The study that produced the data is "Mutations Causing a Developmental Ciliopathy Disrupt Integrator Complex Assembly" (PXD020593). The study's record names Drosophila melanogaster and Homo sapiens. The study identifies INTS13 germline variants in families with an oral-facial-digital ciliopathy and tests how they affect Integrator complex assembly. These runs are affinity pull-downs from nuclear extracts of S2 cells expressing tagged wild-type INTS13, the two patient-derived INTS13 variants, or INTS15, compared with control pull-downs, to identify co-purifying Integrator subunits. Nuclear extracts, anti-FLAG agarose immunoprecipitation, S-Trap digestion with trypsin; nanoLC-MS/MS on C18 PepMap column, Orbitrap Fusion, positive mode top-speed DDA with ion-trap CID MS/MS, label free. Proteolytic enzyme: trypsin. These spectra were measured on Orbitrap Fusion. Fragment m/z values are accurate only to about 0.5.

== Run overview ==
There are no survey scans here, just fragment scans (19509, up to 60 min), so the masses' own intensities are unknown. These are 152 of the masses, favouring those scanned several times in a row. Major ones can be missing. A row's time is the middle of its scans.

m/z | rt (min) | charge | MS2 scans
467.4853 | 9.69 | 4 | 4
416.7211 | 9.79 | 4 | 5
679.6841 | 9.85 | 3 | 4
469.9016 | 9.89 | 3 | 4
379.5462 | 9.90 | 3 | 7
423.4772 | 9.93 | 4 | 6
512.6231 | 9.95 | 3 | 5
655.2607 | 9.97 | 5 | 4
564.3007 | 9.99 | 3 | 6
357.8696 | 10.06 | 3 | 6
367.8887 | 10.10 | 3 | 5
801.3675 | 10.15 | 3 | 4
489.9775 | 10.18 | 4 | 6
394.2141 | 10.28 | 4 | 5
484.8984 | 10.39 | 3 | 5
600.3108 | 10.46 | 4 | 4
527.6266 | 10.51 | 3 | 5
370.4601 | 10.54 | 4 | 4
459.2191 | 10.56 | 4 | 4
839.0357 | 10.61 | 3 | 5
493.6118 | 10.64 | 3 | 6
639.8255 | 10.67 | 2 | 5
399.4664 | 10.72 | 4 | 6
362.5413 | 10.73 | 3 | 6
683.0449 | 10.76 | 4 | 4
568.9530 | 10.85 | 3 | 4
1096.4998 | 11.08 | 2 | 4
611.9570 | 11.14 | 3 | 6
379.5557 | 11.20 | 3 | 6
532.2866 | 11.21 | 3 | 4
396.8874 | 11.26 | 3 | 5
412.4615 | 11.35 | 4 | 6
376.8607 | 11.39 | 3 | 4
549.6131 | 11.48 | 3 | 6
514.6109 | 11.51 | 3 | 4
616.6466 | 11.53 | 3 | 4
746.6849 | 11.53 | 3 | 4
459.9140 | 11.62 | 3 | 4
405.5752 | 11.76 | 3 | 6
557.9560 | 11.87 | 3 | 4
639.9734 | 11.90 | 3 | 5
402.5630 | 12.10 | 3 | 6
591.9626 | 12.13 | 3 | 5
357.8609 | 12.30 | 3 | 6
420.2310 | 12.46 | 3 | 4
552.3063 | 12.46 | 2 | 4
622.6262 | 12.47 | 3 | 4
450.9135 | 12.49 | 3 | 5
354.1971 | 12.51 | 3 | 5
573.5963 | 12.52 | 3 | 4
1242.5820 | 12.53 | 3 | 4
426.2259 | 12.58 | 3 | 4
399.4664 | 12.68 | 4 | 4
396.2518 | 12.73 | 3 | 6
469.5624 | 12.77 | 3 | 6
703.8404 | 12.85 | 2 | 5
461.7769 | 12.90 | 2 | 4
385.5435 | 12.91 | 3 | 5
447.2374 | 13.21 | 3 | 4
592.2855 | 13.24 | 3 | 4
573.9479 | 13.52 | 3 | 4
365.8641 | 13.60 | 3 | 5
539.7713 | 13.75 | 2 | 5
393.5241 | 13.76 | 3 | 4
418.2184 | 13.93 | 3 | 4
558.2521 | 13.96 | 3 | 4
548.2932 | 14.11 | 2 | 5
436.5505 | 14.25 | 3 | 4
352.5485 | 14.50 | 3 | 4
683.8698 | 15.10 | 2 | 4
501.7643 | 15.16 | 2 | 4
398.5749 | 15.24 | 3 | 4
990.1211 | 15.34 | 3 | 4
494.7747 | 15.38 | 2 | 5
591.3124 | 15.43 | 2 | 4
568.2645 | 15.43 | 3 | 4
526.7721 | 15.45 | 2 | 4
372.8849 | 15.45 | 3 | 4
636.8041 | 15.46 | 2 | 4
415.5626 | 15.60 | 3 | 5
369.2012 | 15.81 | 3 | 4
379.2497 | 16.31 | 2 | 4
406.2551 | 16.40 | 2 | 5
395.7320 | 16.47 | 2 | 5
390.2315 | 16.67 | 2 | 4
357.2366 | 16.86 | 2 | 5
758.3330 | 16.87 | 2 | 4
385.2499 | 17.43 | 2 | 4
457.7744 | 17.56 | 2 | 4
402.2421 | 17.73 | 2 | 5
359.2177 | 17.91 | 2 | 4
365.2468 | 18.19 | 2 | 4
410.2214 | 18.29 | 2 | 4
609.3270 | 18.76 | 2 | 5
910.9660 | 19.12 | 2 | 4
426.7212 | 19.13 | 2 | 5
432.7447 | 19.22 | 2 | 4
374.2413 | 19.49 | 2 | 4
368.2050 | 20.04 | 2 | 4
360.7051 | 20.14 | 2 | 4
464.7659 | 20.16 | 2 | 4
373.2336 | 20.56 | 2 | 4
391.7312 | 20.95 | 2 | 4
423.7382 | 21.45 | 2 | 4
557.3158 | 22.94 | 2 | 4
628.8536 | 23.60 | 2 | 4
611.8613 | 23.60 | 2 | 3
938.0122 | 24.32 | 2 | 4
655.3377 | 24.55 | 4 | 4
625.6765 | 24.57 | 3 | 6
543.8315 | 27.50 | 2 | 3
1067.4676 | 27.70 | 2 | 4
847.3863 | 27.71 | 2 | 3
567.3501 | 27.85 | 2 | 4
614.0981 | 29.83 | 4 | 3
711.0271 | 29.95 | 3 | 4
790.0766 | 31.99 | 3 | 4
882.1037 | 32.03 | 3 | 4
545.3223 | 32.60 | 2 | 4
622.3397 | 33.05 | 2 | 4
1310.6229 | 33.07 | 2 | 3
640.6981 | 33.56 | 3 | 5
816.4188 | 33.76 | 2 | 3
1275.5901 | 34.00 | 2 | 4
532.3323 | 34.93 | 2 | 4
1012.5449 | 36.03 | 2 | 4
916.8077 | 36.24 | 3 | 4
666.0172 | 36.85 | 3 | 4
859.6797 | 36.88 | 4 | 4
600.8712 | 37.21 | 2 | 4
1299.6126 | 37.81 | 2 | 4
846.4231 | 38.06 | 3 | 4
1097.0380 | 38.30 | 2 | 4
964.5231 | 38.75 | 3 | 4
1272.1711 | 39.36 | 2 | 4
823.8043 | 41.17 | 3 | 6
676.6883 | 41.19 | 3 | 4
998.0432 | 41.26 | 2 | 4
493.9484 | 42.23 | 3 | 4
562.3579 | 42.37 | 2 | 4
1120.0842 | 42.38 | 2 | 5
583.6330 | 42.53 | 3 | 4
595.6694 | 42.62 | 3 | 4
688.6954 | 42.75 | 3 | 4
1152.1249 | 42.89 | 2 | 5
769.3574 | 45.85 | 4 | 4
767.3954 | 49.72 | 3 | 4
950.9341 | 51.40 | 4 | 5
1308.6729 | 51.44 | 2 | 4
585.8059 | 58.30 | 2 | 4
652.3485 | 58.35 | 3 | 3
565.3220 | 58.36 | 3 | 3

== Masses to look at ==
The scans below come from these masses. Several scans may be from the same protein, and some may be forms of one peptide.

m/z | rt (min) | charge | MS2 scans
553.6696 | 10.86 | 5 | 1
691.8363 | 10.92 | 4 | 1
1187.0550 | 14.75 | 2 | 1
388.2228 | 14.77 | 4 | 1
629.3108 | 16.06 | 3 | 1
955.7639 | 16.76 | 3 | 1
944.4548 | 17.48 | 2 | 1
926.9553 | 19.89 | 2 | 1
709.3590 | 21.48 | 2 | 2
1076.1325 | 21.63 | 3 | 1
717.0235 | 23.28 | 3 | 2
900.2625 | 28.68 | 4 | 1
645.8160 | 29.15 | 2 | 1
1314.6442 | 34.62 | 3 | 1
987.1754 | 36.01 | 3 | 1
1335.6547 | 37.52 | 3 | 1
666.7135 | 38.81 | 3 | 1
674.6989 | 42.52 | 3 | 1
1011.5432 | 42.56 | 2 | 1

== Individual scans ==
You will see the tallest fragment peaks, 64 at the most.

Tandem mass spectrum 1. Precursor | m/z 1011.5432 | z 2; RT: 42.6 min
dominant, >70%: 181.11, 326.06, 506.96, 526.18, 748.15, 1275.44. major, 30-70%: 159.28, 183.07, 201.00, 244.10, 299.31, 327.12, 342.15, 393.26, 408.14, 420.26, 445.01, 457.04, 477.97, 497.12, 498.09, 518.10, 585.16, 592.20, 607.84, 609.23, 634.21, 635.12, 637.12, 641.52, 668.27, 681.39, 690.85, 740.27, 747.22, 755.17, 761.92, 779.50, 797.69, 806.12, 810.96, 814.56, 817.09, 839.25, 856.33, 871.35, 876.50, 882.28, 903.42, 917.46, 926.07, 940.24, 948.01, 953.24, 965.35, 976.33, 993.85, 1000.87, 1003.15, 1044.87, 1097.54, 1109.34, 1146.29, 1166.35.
Fragment ions: a2 = 201.00 | b3 = 342.15 | b4 = 457.04 | y5 = 634.21 | y6 = 747.22 | b6 = 748.15 | y8 = 917.46 | b11 = 1275.44
Interpretation: MPLDYQPFLGLILTC[+57.0215]LK
Chance of being right: 90%
Protein: Mediator of RNA polymerase II transcription subunit 12 (kto, Q9VW47, Drosophila melanogaster)

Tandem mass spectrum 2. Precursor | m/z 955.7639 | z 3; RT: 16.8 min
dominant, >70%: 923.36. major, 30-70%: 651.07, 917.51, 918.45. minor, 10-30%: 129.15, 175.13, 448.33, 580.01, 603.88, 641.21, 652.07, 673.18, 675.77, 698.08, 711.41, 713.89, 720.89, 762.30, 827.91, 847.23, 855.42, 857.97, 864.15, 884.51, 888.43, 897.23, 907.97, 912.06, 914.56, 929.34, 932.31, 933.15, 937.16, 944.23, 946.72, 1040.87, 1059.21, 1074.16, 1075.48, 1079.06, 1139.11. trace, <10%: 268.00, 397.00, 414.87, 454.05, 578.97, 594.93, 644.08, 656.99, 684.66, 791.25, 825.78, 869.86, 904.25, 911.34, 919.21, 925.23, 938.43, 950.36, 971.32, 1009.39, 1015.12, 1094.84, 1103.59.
Fragment ions: y1 = 175.13 | b5 = 580.01 | b6 = 651.07 | b6 isotope = 652.07 | y7 = 673.18 | b12^2+ = 684.66 | y15^2+ = 720.89 | b17-H3PO4^2+ = 847.23 | y18^2+ = 869.86 | y9 = 888.43 | y19^2+ = 918.45 | prec-H3PO4^3+ = 923.36 | b18^2+ = 925.23 | b9-H3PO4 = 932.31 | b9-H3PO4 isotope = 933.15 | y21^2+ or y22-H3PO4^2+ = 1059.21
Interpretation: GQQHEAPDS[+79.9663]PKIGPPGDGETNPGGSISR
Chance of being right: 85%
Protein: Mediator of RNA polymerase II transcription subunit 12 (kto, Q9VW47, Drosophila melanogaster)

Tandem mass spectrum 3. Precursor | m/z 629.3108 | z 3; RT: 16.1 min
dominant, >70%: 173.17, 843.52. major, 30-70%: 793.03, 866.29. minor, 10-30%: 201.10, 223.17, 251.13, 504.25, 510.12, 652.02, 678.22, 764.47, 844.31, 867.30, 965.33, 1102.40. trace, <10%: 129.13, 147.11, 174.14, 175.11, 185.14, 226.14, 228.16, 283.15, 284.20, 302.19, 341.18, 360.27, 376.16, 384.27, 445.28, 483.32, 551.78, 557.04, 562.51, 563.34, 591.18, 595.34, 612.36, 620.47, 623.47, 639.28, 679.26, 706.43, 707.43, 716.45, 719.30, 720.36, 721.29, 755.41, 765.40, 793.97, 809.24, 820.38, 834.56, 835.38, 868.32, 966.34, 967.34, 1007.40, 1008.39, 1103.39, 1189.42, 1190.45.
Fragment ions: a2 = 173.17 | b2 = 201.10 | b4-H2O = 341.18 | y4 = 376.16 | y10^2+ = 483.32 | y5 = 504.25 | y15^3+ = 510.12 | y11^2+ = 551.78 | y6 = 591.18 | y12^2+ = 595.34 | b13-H2O^2+ = 639.28 | y13^2+ = 652.02 | y7 = 678.22 | y15^2+ = 764.47 | y16^2+ = 793.03 | y8 = 809.24 | y17-H2O^2+ = 834.56 | y17^2+ = 843.52 | y9 = 866.29 | y9 isotope = 867.30 | y10 = 965.33 | y10 isotope = 966.34 | y11 = 1102.40 | y11 isotope = 1103.39 | y12 = 1189.42 | y12 isotope = 1190.45
Interpretation: SITGPQLSHVGMSSQGSGR
Chance of being right: 99%
Protein: Ataxin-2 homolog (Atx2, Q8SWR8, Drosophila melanogaster)

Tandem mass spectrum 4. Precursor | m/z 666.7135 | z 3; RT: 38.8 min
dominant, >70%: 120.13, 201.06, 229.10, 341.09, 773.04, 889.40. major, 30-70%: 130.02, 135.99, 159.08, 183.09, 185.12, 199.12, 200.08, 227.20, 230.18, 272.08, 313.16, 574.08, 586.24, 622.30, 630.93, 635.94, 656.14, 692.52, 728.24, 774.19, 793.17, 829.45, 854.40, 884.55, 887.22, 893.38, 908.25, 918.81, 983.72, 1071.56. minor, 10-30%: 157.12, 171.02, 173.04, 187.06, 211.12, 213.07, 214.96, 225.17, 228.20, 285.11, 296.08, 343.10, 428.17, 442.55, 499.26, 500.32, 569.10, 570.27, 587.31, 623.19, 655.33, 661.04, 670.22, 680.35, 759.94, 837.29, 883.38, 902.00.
Fragment ions: y1-H2O = 157.12 | a2 = 199.12 | b2 = 227.20 | b5^2+ = 285.11 | y3-H2O = 341.09 | b9^2+ = 499.26 | b5 = 569.10 | y5 = 574.08 | b6 or b12^2+ = 656.14 | y6-NH3 = 670.22 | y15^2+ = 837.29 | b8 = 883.38 | y8 = 889.40
Interpretation: LLVDQSLNLLDSLNTALR
Chance of being right: 99%
Protein: Uncharacterized protein, isoform G (Dmel\CG10543, A0A6M3Q7L9, Drosophila melanogaster)

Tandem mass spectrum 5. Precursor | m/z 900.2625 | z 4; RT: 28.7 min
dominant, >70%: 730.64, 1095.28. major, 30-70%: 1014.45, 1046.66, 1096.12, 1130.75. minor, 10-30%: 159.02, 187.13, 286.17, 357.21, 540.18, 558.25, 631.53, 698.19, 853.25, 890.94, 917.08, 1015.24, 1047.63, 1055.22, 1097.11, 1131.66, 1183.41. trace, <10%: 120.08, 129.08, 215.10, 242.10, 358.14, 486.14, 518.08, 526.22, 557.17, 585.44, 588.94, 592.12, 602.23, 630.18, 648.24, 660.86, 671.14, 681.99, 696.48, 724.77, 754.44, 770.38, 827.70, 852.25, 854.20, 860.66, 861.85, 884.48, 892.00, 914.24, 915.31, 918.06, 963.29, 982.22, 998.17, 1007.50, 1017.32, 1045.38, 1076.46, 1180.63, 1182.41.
Fragment ions: y1-H2O = 129.08 | a2 = 187.13 | b2 = 215.10 | y2-H2O = 242.10 | b3 = 286.17 | y3 or b4 = 357.21 | b11^2+ = 526.22 | b6-H2O = 540.18 | b6 = 558.25 | y11^2+ = 631.53 | y18^3+ = 698.19 | y19^3+ = 730.64 | y17^2+ = 998.17 | y28^3+ = 1014.45 | y18^2+ = 1046.66 | y19^2+ = 1095.28 | y20^2+ = 1130.75 | y21^2+ = 1180.63
Interpretation: TLAASNPPTPTSTVAPPYTILNEPRPLVTLKPLK
Chance of being right: 90%
Protein: BRCA2-interacting transcriptional repressor EMSY (EMSY, Q9VQ58, Drosophila melanogaster)

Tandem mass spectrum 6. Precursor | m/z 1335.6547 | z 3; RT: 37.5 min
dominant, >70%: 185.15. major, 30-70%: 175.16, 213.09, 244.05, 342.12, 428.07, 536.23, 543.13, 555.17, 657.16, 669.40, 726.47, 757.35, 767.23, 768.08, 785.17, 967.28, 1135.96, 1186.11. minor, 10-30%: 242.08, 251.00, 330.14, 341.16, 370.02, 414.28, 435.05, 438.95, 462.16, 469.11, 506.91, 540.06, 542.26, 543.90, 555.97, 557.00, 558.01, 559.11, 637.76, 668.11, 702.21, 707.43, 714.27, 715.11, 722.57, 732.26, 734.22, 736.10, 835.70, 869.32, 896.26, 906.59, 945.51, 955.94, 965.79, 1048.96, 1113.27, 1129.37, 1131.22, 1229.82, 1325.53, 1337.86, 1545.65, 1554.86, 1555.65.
Fragment ions: y1 = 175.16 | a2 = 185.15 | b2 = 213.09 | b3 = 341.16 | y4 = 536.23 | b5 = 542.26 | b6 = 657.16 | b7 = 714.27 | y19^3+ or a8 = 757.35 | b8-H2O = 767.23 | b8 = 785.17 | y19^2+ = 1135.96 | y20^2+ = 1186.11 | y21^2+ = 1229.82
Interpretation: LVQNSDGALSYAINTSTVQLVDELHPLC[+57.0215]DAEDITFR
Chance of being right: 80%
Protein: Ribonuclease P protein subunit p20 (Rpp20, Q2MGL3, Drosophila melanogaster), if the peptide is right

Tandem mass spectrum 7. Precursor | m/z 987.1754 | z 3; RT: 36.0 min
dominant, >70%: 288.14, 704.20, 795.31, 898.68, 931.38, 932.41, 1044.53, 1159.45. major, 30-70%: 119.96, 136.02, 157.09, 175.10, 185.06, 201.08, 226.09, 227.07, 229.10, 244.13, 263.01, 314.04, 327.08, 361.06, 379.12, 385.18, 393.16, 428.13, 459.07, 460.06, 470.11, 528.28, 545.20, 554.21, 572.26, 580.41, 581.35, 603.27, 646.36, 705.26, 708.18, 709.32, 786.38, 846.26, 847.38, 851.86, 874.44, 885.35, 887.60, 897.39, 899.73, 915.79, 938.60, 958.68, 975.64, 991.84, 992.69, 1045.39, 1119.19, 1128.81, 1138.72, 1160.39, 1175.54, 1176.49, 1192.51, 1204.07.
Fragment ions: F immonium = 119.96 | a2 or y1-H2O = 157.09 | y1 = 175.10 | b2 = 185.06 | y2 = 288.14 | b3 = 314.04 | b4 = 385.18 | b11^2+ = 580.41 | y5 = 603.27 | y6 = 704.20 | y6 isotope = 705.26 | y14^2+ = 795.31 | y15^2+ = 851.86 | b9 = 897.39 | y8 = 931.38 | y17^2+ or b18^2+ = 958.68 | y9 or b10 = 1044.53 | b21^2+ = 1128.81 | b11 = 1159.45 | b11 isotope = 1160.39 | y10 = 1175.54
Interpretation: ALEALKDGVFDVLPDNSMINLTAEDLR
Chance of being right: 99%
Protein: E3 ubiquitin-protein ligase hyd (hyd, P51592, Drosophila melanogaster)

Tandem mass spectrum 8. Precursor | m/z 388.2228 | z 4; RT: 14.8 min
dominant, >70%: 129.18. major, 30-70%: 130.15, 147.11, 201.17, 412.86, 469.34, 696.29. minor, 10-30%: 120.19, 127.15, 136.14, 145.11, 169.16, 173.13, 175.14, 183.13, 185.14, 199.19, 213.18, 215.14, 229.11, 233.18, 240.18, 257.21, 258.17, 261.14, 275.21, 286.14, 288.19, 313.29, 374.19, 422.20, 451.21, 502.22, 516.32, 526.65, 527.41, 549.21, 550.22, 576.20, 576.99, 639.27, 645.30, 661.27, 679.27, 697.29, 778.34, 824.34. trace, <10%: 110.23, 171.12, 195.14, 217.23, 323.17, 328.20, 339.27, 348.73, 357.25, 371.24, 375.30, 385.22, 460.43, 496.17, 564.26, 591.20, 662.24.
Fragment ions: H immonium = 110.23 | y1-H2O = 129.18 | y1 = 147.11 | b2 = 171.12 | a3 or y2-NH3 = 258.17 | y2 = 275.21 | b3 = 286.14 | y7^2+ = 348.73 | y3-NH3 = 357.25 | y3 = 374.19 | y8^2+ = 412.86 | y9^2+ = 469.34 | y5 = 502.22 | y6 = 639.27 | y7 = 696.29 | y7 isotope = 697.29 | y8 = 824.34
Interpretation: IGDIVDIKGHGAVQK
Chance of being right: 99%
Protein: Large ribosomal subunit protein eL21 (RpL21, Q9V9M7, Drosophila melanogaster)

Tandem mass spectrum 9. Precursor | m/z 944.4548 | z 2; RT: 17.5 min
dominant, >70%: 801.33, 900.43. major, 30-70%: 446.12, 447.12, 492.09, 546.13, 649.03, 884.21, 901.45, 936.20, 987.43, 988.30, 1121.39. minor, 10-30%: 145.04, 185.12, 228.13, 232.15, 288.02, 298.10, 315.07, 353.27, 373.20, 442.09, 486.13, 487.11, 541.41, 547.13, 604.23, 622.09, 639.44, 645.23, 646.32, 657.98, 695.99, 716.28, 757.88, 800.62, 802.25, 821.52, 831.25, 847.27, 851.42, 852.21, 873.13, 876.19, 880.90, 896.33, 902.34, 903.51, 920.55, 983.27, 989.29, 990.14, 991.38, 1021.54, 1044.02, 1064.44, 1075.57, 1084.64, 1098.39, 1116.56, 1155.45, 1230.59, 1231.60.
Fragment ions: y2 = 232.15 | b3 = 288.02 | y3-H2O = 315.07 | y5 = 447.12 | y6 = 546.13 | y7 = 645.23 | y7 isotope = 646.32 | y8 = 716.28 | y17^2+ = 801.33 | y18^2+ = 851.42 | b9-NH3 = 884.21 | y10 = 900.43 | y10 isotope = 901.45 | prec-NH3^2+ = 936.20 | y11 = 987.43 | b10 = 988.30 | b10 isotope = 989.29 | b12-NH3 = 1155.45 | y13 = 1230.59 | y13 isotope = 1231.60
Interpretation: ADTPSSVDQSPSAVVGGTGR
Chance of being right: 99%
Protein: Mediator of RNA polymerase II transcription subunit 12 (kto, Q9VW47, Drosophila melanogaster)

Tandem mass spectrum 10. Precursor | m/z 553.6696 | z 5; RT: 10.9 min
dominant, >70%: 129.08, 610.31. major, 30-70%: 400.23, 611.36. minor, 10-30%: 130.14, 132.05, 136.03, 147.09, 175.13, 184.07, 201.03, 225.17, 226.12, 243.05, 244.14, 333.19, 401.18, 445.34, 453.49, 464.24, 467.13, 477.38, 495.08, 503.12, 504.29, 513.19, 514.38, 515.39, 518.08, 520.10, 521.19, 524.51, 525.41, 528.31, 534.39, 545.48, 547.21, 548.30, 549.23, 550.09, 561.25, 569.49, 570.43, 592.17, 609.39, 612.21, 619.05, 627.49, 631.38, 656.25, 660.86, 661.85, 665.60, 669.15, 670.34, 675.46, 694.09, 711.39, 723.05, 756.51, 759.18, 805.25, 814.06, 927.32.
Fragment ions: y1 = 175.13 | b2 = 243.05 | y3 = 400.23 | y3 isotope = 401.18 | b4 = 467.13 | y4 = 513.19 | y5 = 610.31 | y5 isotope = 611.36 | y14^2+ = 756.51 | y15^2+ or b16^2+ = 814.06
Interpretation: NQSHMGGANKLN[+0.9840]GDSNANTNKPLPQR
Chance of being right: 65%
Could also be: NQSHMGGAN[+0.9840]KLNGDSNANTNKPLPQR (15%)
The fragments leave the site open.
Protein: Ataxin-2 homolog (Atx2, Q8SWR8, Drosophila melanogaster), if the peptide is right

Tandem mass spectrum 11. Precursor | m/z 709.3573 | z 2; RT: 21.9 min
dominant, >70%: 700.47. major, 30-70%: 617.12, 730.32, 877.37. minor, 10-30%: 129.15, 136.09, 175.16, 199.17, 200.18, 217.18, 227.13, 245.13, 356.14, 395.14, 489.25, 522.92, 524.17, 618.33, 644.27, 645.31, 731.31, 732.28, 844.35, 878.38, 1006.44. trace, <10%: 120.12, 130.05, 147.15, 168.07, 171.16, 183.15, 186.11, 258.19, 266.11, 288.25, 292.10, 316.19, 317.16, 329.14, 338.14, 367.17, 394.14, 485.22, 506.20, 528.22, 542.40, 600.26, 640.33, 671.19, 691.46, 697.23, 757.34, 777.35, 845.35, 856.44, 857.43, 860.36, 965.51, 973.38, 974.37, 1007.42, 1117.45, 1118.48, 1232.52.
Fragment ions: F immonium = 120.12 | b2-H2O = 168.07 | y1 = 175.16 | b2 = 186.11 | b3-NH3 = 266.11 | y2 = 288.25 | b4-H2O = 394.14 | b4-NH3 = 395.14 | y4 = 489.25 | b5-NH3 = 524.17 | y5-NH3 = 600.26 | y5 = 617.12 | b6-NH3 = 671.19 | prec-H2O^2+ = 700.47 | y6 = 730.32 | y7-NH3 = 860.36 | y7 = 877.37 | y7 isotope = 878.38 | y8 = 1006.44 | y8 isotope = 1007.42 | y9-H2O = 1117.45 | y9-NH3 = 1118.48 | y10 = 1232.52
Interpretation: QGPEEFIQSNIR
Chance of being right: 99%
Protein: FI01414p (Mtr3, Q9VW53, Drosophila melanogaster)

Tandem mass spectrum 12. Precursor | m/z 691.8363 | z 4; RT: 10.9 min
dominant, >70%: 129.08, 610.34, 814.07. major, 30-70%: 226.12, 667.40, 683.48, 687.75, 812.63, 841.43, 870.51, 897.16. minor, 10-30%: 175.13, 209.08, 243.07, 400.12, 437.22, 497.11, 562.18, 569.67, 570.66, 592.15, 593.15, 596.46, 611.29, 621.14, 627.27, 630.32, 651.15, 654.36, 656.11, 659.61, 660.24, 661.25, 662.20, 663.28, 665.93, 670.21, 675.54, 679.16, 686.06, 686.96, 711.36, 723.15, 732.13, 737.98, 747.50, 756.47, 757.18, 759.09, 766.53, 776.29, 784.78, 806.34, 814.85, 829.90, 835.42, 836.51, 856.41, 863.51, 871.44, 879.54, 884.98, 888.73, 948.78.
Fragment ions: y1 = 175.13 | b2 = 243.07 | y3 = 400.12 | b11^2+ or y10^2+ = 569.67 | y5 = 610.34 | y5 isotope = 611.29 | y14^2+ = 756.47 | y23^3+ = 812.63 | y15^2+ or b16^2+ = 814.07 | y24^3+ = 841.43 | y16^2+ = 870.51 | b9 = 897.16
Interpretation: NQSHMGGANKLN[+0.9840]GDSNANTNKPLPQR
Chance of being right: 85%
Protein: Ataxin-2 homolog (Atx2, Q8SWR8, Drosophila melanogaster)

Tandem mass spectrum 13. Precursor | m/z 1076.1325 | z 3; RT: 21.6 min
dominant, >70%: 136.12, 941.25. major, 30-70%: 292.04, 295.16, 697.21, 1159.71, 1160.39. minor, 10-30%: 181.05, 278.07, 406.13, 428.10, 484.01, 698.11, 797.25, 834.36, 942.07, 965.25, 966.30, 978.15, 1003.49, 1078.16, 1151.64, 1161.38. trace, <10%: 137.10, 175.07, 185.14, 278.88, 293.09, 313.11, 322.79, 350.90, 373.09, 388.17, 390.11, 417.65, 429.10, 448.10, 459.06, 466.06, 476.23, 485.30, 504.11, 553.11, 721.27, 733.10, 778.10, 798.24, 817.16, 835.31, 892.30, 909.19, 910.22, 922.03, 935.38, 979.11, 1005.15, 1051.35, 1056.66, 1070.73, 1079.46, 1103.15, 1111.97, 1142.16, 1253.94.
Fragment ions: Y immonium = 136.12 | y1 = 175.07 | b3 = 278.07 | b4-H2O = 388.17 | b4 = 406.13 | y7^2+ = 417.65 | y3-H2O = 448.10 | y3 = 466.06 | y4 = 553.11 | y6 = 697.21 | y6 isotope = 698.11 | b7 = 721.27 | b8 = 778.10 | y14^2+ = 797.25 | y7 = 834.36 | y7 isotope = 835.31 | b9-NH3 = 892.30 | b9 = 909.19 | y16^2+ = 922.03 | y25^3+ = 941.25 | y8 = 965.25 | y8 isotope = 966.30 | y17^2+ = 1003.49 | y20^2+ = 1159.71 | y22^2+ = 1253.94
Interpretation: GGYQPSMGMPSQYSYQGNSQIMHGSSQYR
Chance of being right: 99%
Protein: Ataxin-2 homolog (Atx2, Q8SWR8, Drosophila melanogaster)

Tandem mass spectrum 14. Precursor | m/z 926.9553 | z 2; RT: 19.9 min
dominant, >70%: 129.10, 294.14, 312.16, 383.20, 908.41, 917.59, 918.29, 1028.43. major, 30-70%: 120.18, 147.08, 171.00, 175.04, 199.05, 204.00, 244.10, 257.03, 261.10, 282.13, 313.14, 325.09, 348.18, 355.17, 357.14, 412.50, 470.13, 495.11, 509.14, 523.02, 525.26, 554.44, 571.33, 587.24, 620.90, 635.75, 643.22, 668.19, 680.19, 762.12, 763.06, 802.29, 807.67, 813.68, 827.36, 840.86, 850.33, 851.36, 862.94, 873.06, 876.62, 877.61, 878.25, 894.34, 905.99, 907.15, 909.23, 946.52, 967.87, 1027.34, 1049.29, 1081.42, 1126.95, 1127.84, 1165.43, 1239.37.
Fragment ions: F immonium = 120.18 | y1 = 147.08 | a2 = 171.00 | b2 = 199.05 | y2 = 204.00 | b3-H2O = 294.14 | b3 = 312.16 | y4 = 348.18 | b4 = 383.20 | b5 = 470.13 | y5 = 495.11 | y8 = 680.19 | y10 = 850.33 | y10 isotope = 851.36 | y21^2+ = 876.62 | y11 = 907.15 | b11 = 946.52 | y13 = 1081.42 | y15 = 1239.37
Interpretation: TPLASGSGTSSGGLGGAFGSGK
Chance of being right: 99%
Protein: Mediator of RNA polymerase II transcription subunit 12 (kto, Q9VW47, Drosophila melanogaster)

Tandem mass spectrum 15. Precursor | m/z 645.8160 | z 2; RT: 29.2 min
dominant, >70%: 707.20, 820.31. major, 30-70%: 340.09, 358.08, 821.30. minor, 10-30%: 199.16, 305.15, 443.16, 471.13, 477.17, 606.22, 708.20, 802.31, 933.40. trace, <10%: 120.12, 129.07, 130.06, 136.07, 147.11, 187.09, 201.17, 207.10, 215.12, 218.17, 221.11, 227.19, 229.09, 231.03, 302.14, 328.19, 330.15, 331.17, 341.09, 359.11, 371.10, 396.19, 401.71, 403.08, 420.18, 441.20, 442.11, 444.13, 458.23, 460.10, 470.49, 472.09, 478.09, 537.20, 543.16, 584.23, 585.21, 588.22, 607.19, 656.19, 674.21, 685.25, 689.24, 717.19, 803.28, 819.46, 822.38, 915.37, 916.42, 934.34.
Fragment ions: no ion series assigned
Interpretation: unidentified

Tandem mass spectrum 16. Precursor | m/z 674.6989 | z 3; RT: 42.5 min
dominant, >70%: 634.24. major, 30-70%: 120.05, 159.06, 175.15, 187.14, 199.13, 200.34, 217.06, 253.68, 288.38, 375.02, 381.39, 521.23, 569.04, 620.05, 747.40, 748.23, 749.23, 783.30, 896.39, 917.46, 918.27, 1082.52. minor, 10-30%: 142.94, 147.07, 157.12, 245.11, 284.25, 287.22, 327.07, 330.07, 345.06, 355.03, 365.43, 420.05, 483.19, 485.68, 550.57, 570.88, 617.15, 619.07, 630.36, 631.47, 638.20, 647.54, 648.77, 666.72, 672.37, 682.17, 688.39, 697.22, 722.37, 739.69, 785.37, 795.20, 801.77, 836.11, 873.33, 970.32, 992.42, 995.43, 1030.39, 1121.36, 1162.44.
Same neutral mass as scan 1, at another charge and at about the same time. Recurring here: scan 1's b6, y5, y6 and y8.
Fragment ions: F immonium = 120.05 | y1 = 147.07 | y3 = 420.05 | y4 = 521.23 | y5 = 634.24 | b11^2+ or y11^2+ = 638.20 | y6 = 747.40 | b6 = 748.23 | b6 isotope = 749.23 | y13^2+ = 783.30 | b14^2+ = 801.77 | y8 = 917.46 | y8 isotope = 918.27 | b8 = 992.42 | b10 = 1162.44
Interpretation: MPLDYQPFLGLILTC[+57.0215]LK
Chance of being right: 99%
Protein: Mediator of RNA polymerase II transcription subunit 12 (kto, Q9VW47, Drosophila melanogaster)

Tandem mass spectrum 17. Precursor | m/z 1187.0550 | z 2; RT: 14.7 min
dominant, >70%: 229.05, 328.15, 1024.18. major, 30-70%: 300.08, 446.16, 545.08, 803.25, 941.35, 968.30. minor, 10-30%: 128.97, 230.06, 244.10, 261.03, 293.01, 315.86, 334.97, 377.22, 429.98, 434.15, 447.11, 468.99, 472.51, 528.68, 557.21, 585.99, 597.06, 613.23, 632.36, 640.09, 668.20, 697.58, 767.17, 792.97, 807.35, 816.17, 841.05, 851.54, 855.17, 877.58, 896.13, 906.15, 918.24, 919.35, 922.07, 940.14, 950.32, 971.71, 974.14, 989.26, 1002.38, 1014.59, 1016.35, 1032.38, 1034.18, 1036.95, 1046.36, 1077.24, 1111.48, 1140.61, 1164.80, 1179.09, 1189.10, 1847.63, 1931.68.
Fragment ions: y1-H2O = 128.97 | b2 = 229.05 | y2-NH3 = 244.10 | y2 = 261.03 | a3 = 300.08 | b3 = 328.15 | y4 = 446.16 | y5 = 545.08 | y6 = 632.36 | b7 = 640.09 | y8 = 803.25 | b9 = 841.05 | y19^2+ = 896.13 | y9 = 918.24 | b10 = 940.14 | y11 = 1032.38 | y20 = 1847.63 | y21-NH3 = 1931.68
Interpretation: NNVPTGGSNVSVSQGGN[+0.9840]GNSVGQNK
Chance of being right: 95%
Protein: Ataxin-2 homolog (Atx2, Q8SWR8, Drosophila melanogaster)

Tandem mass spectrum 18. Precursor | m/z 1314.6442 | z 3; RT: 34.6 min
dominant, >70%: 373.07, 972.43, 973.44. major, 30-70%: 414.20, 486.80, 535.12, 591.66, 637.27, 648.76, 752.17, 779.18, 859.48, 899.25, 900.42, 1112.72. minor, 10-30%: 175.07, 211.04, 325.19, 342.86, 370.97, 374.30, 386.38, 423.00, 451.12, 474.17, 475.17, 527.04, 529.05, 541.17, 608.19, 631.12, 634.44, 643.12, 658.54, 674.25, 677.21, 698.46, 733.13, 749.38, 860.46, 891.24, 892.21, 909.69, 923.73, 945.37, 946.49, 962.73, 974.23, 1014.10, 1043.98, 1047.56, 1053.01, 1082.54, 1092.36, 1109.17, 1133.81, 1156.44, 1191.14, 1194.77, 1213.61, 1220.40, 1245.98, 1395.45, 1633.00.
Fragment ions: y1 = 175.07 | y3 = 373.07 | b3 = 414.20 | y4 = 474.17 | b8^2+ = 486.80 | b9^2+ = 535.12 | b10^2+ = 591.66 | y5 = 637.27 | b11^2+ = 648.76 | b5 = 674.25 | y6 = 752.17 | b7 = 859.48 | b7 isotope = 860.46 | y7 = 899.25 | b8 = 972.43 | b21^2+ = 1112.72 | y10 = 1156.44 | y11 = 1213.61 | b23^2+ = 1220.40
Interpretation: RQELFANLPLLVTTNANNSGATNDGDGGSIFDYTPTR isolated at M+2
Chance of being right: 95%
Protein: E3 ubiquitin-protein ligase hyd (hyd, P51592, Drosophila melanogaster)

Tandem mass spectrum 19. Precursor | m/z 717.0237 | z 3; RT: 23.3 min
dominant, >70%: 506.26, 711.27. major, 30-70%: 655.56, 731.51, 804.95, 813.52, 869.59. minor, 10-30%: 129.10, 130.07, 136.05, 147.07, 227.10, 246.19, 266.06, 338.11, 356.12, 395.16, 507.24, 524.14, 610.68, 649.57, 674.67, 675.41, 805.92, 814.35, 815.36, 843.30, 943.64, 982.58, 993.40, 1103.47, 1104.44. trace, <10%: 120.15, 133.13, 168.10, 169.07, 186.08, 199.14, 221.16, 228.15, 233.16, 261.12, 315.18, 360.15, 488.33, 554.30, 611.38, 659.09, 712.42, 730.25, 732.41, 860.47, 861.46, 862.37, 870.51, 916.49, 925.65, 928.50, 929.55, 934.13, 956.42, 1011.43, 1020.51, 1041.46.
Fragment ions: F immonium = 120.15 | y1-H2O = 129.10 | Y immonium = 136.05 | y1 = 147.07 | b2-H2O = 168.10 | b2 = 186.08 | y2 = 246.19 | b3-NH3 = 266.06 | b4-NH3 = 395.16 | y4 = 506.26 | y4 isotope = 507.24 | b5-NH3 = 524.14 | y10^2+ = 610.68 | y16^3+ = 655.56 | y11^2+ or y17^3+ = 674.67 | prec-H2O^3+ = 711.27 | y12^2+ = 731.51 | y13^2+ = 804.95 | b14-H2O^2+ = 813.52 | y14^2+ = 869.59 | b8 = 929.55 | y15^2+ = 934.13 | b16-H2O^2+ = 943.64 | y16^2+ = 982.58 | y17^2+ = 1011.43
Interpretation: QGPEEFIQSNIREDPYVK
Chance of being right: 99%
Protein: FI01414p (Mtr3, Q9VW53, Drosophila melanogaster)

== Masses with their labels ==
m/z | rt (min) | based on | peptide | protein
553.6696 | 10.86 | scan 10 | NQSHMGGANKLN[+0.9840]GDSNANTNKPLPQR (uncertain) | Atx2, if the peptide is right
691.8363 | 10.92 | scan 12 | NQSHMGGANKLN[+0.9840]GDSNANTNKPLPQR | Atx2
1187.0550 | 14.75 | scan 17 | NNVPTGGSNVSVSQGGN[+0.9840]GNSVGQNK | Atx2
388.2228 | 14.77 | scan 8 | IGDIVDIKGHGAVQK | RpL21
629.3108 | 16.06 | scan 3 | SITGPQLSHVGMSSQGSGR | Atx2
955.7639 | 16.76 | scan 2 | GQQHEAPDS[+79.9663]PKIGPPGDGETNPGGSISR | kto
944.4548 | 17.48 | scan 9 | ADTPSSVDQSPSAVVGGTGR | kto
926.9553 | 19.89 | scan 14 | TPLASGSGTSSGGLGGAFGSGK | kto
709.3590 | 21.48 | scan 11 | QGPEEFIQSNIR | Mtr3
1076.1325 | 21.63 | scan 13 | GGYQPSMGMPSQYSYQGNSQIMHGSSQYR | Atx2
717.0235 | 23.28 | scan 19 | QGPEEFIQSNIREDPYVK | Mtr3
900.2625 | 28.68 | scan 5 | TLAASNPPTPTSTVAPPYTILNEPRPLVTLKPLK | EMSY
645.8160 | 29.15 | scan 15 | not assigned | -
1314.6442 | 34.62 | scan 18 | RQELFANLPLLVTTNANNSGATNDGDGGSIFDYTPTR isolated at M+2 | hyd
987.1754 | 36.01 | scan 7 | ALEALKDGVFDVLPDNSMINLTAEDLR | hyd
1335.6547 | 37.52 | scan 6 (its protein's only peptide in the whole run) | LVQNSDGALSYAINTSTVQLVDELHPLC[+57.0215]DAEDITFR (uncertain) | Rpp20, if the peptide is right (rests on one peptide)
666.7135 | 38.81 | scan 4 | LLVDQSLNLLDSLNTALR | Uncharacterized protein, isoform G (A0A6M3Q7L9)
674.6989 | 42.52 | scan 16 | MPLDYQPFLGLILTC[+57.0215]LK | kto
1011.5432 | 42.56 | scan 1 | MPLDYQPFLGLILTC[+57.0215]LK | kto

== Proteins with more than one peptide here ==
- Scans 1, 2, 9, 14 and 16: 4 peptides of Mediator of RNA polymerase II transcription subunit 12 (kto, Q9VW47, Drosophila melanogaster). These scans cover residues 798-825, 1333-1354, 1623-1639 and 1899-1918 of its 2531 residues.
- Scans 3, 12, 13 and 17: 4 peptides of Ataxin-2 homolog (Atx2, Q8SWR8, Drosophila melanogaster). These scans cover residues 326-344 and 419-498 of its 1084 residues. Scan 10 may belong here too.
- Scans 7 and 18: 2 peptides of E3 ubiquitin-protein ligase hyd (hyd, P51592, Drosophila melanogaster). These scans cover residues 2069-2105 and 2736-2762 of its 2885 residues.
- Scans 11 and 19: 2 peptides of FI01414p (Mtr3, Q9VW53, Drosophila melanogaster). These scans cover residues 307-324 of its 326 residues.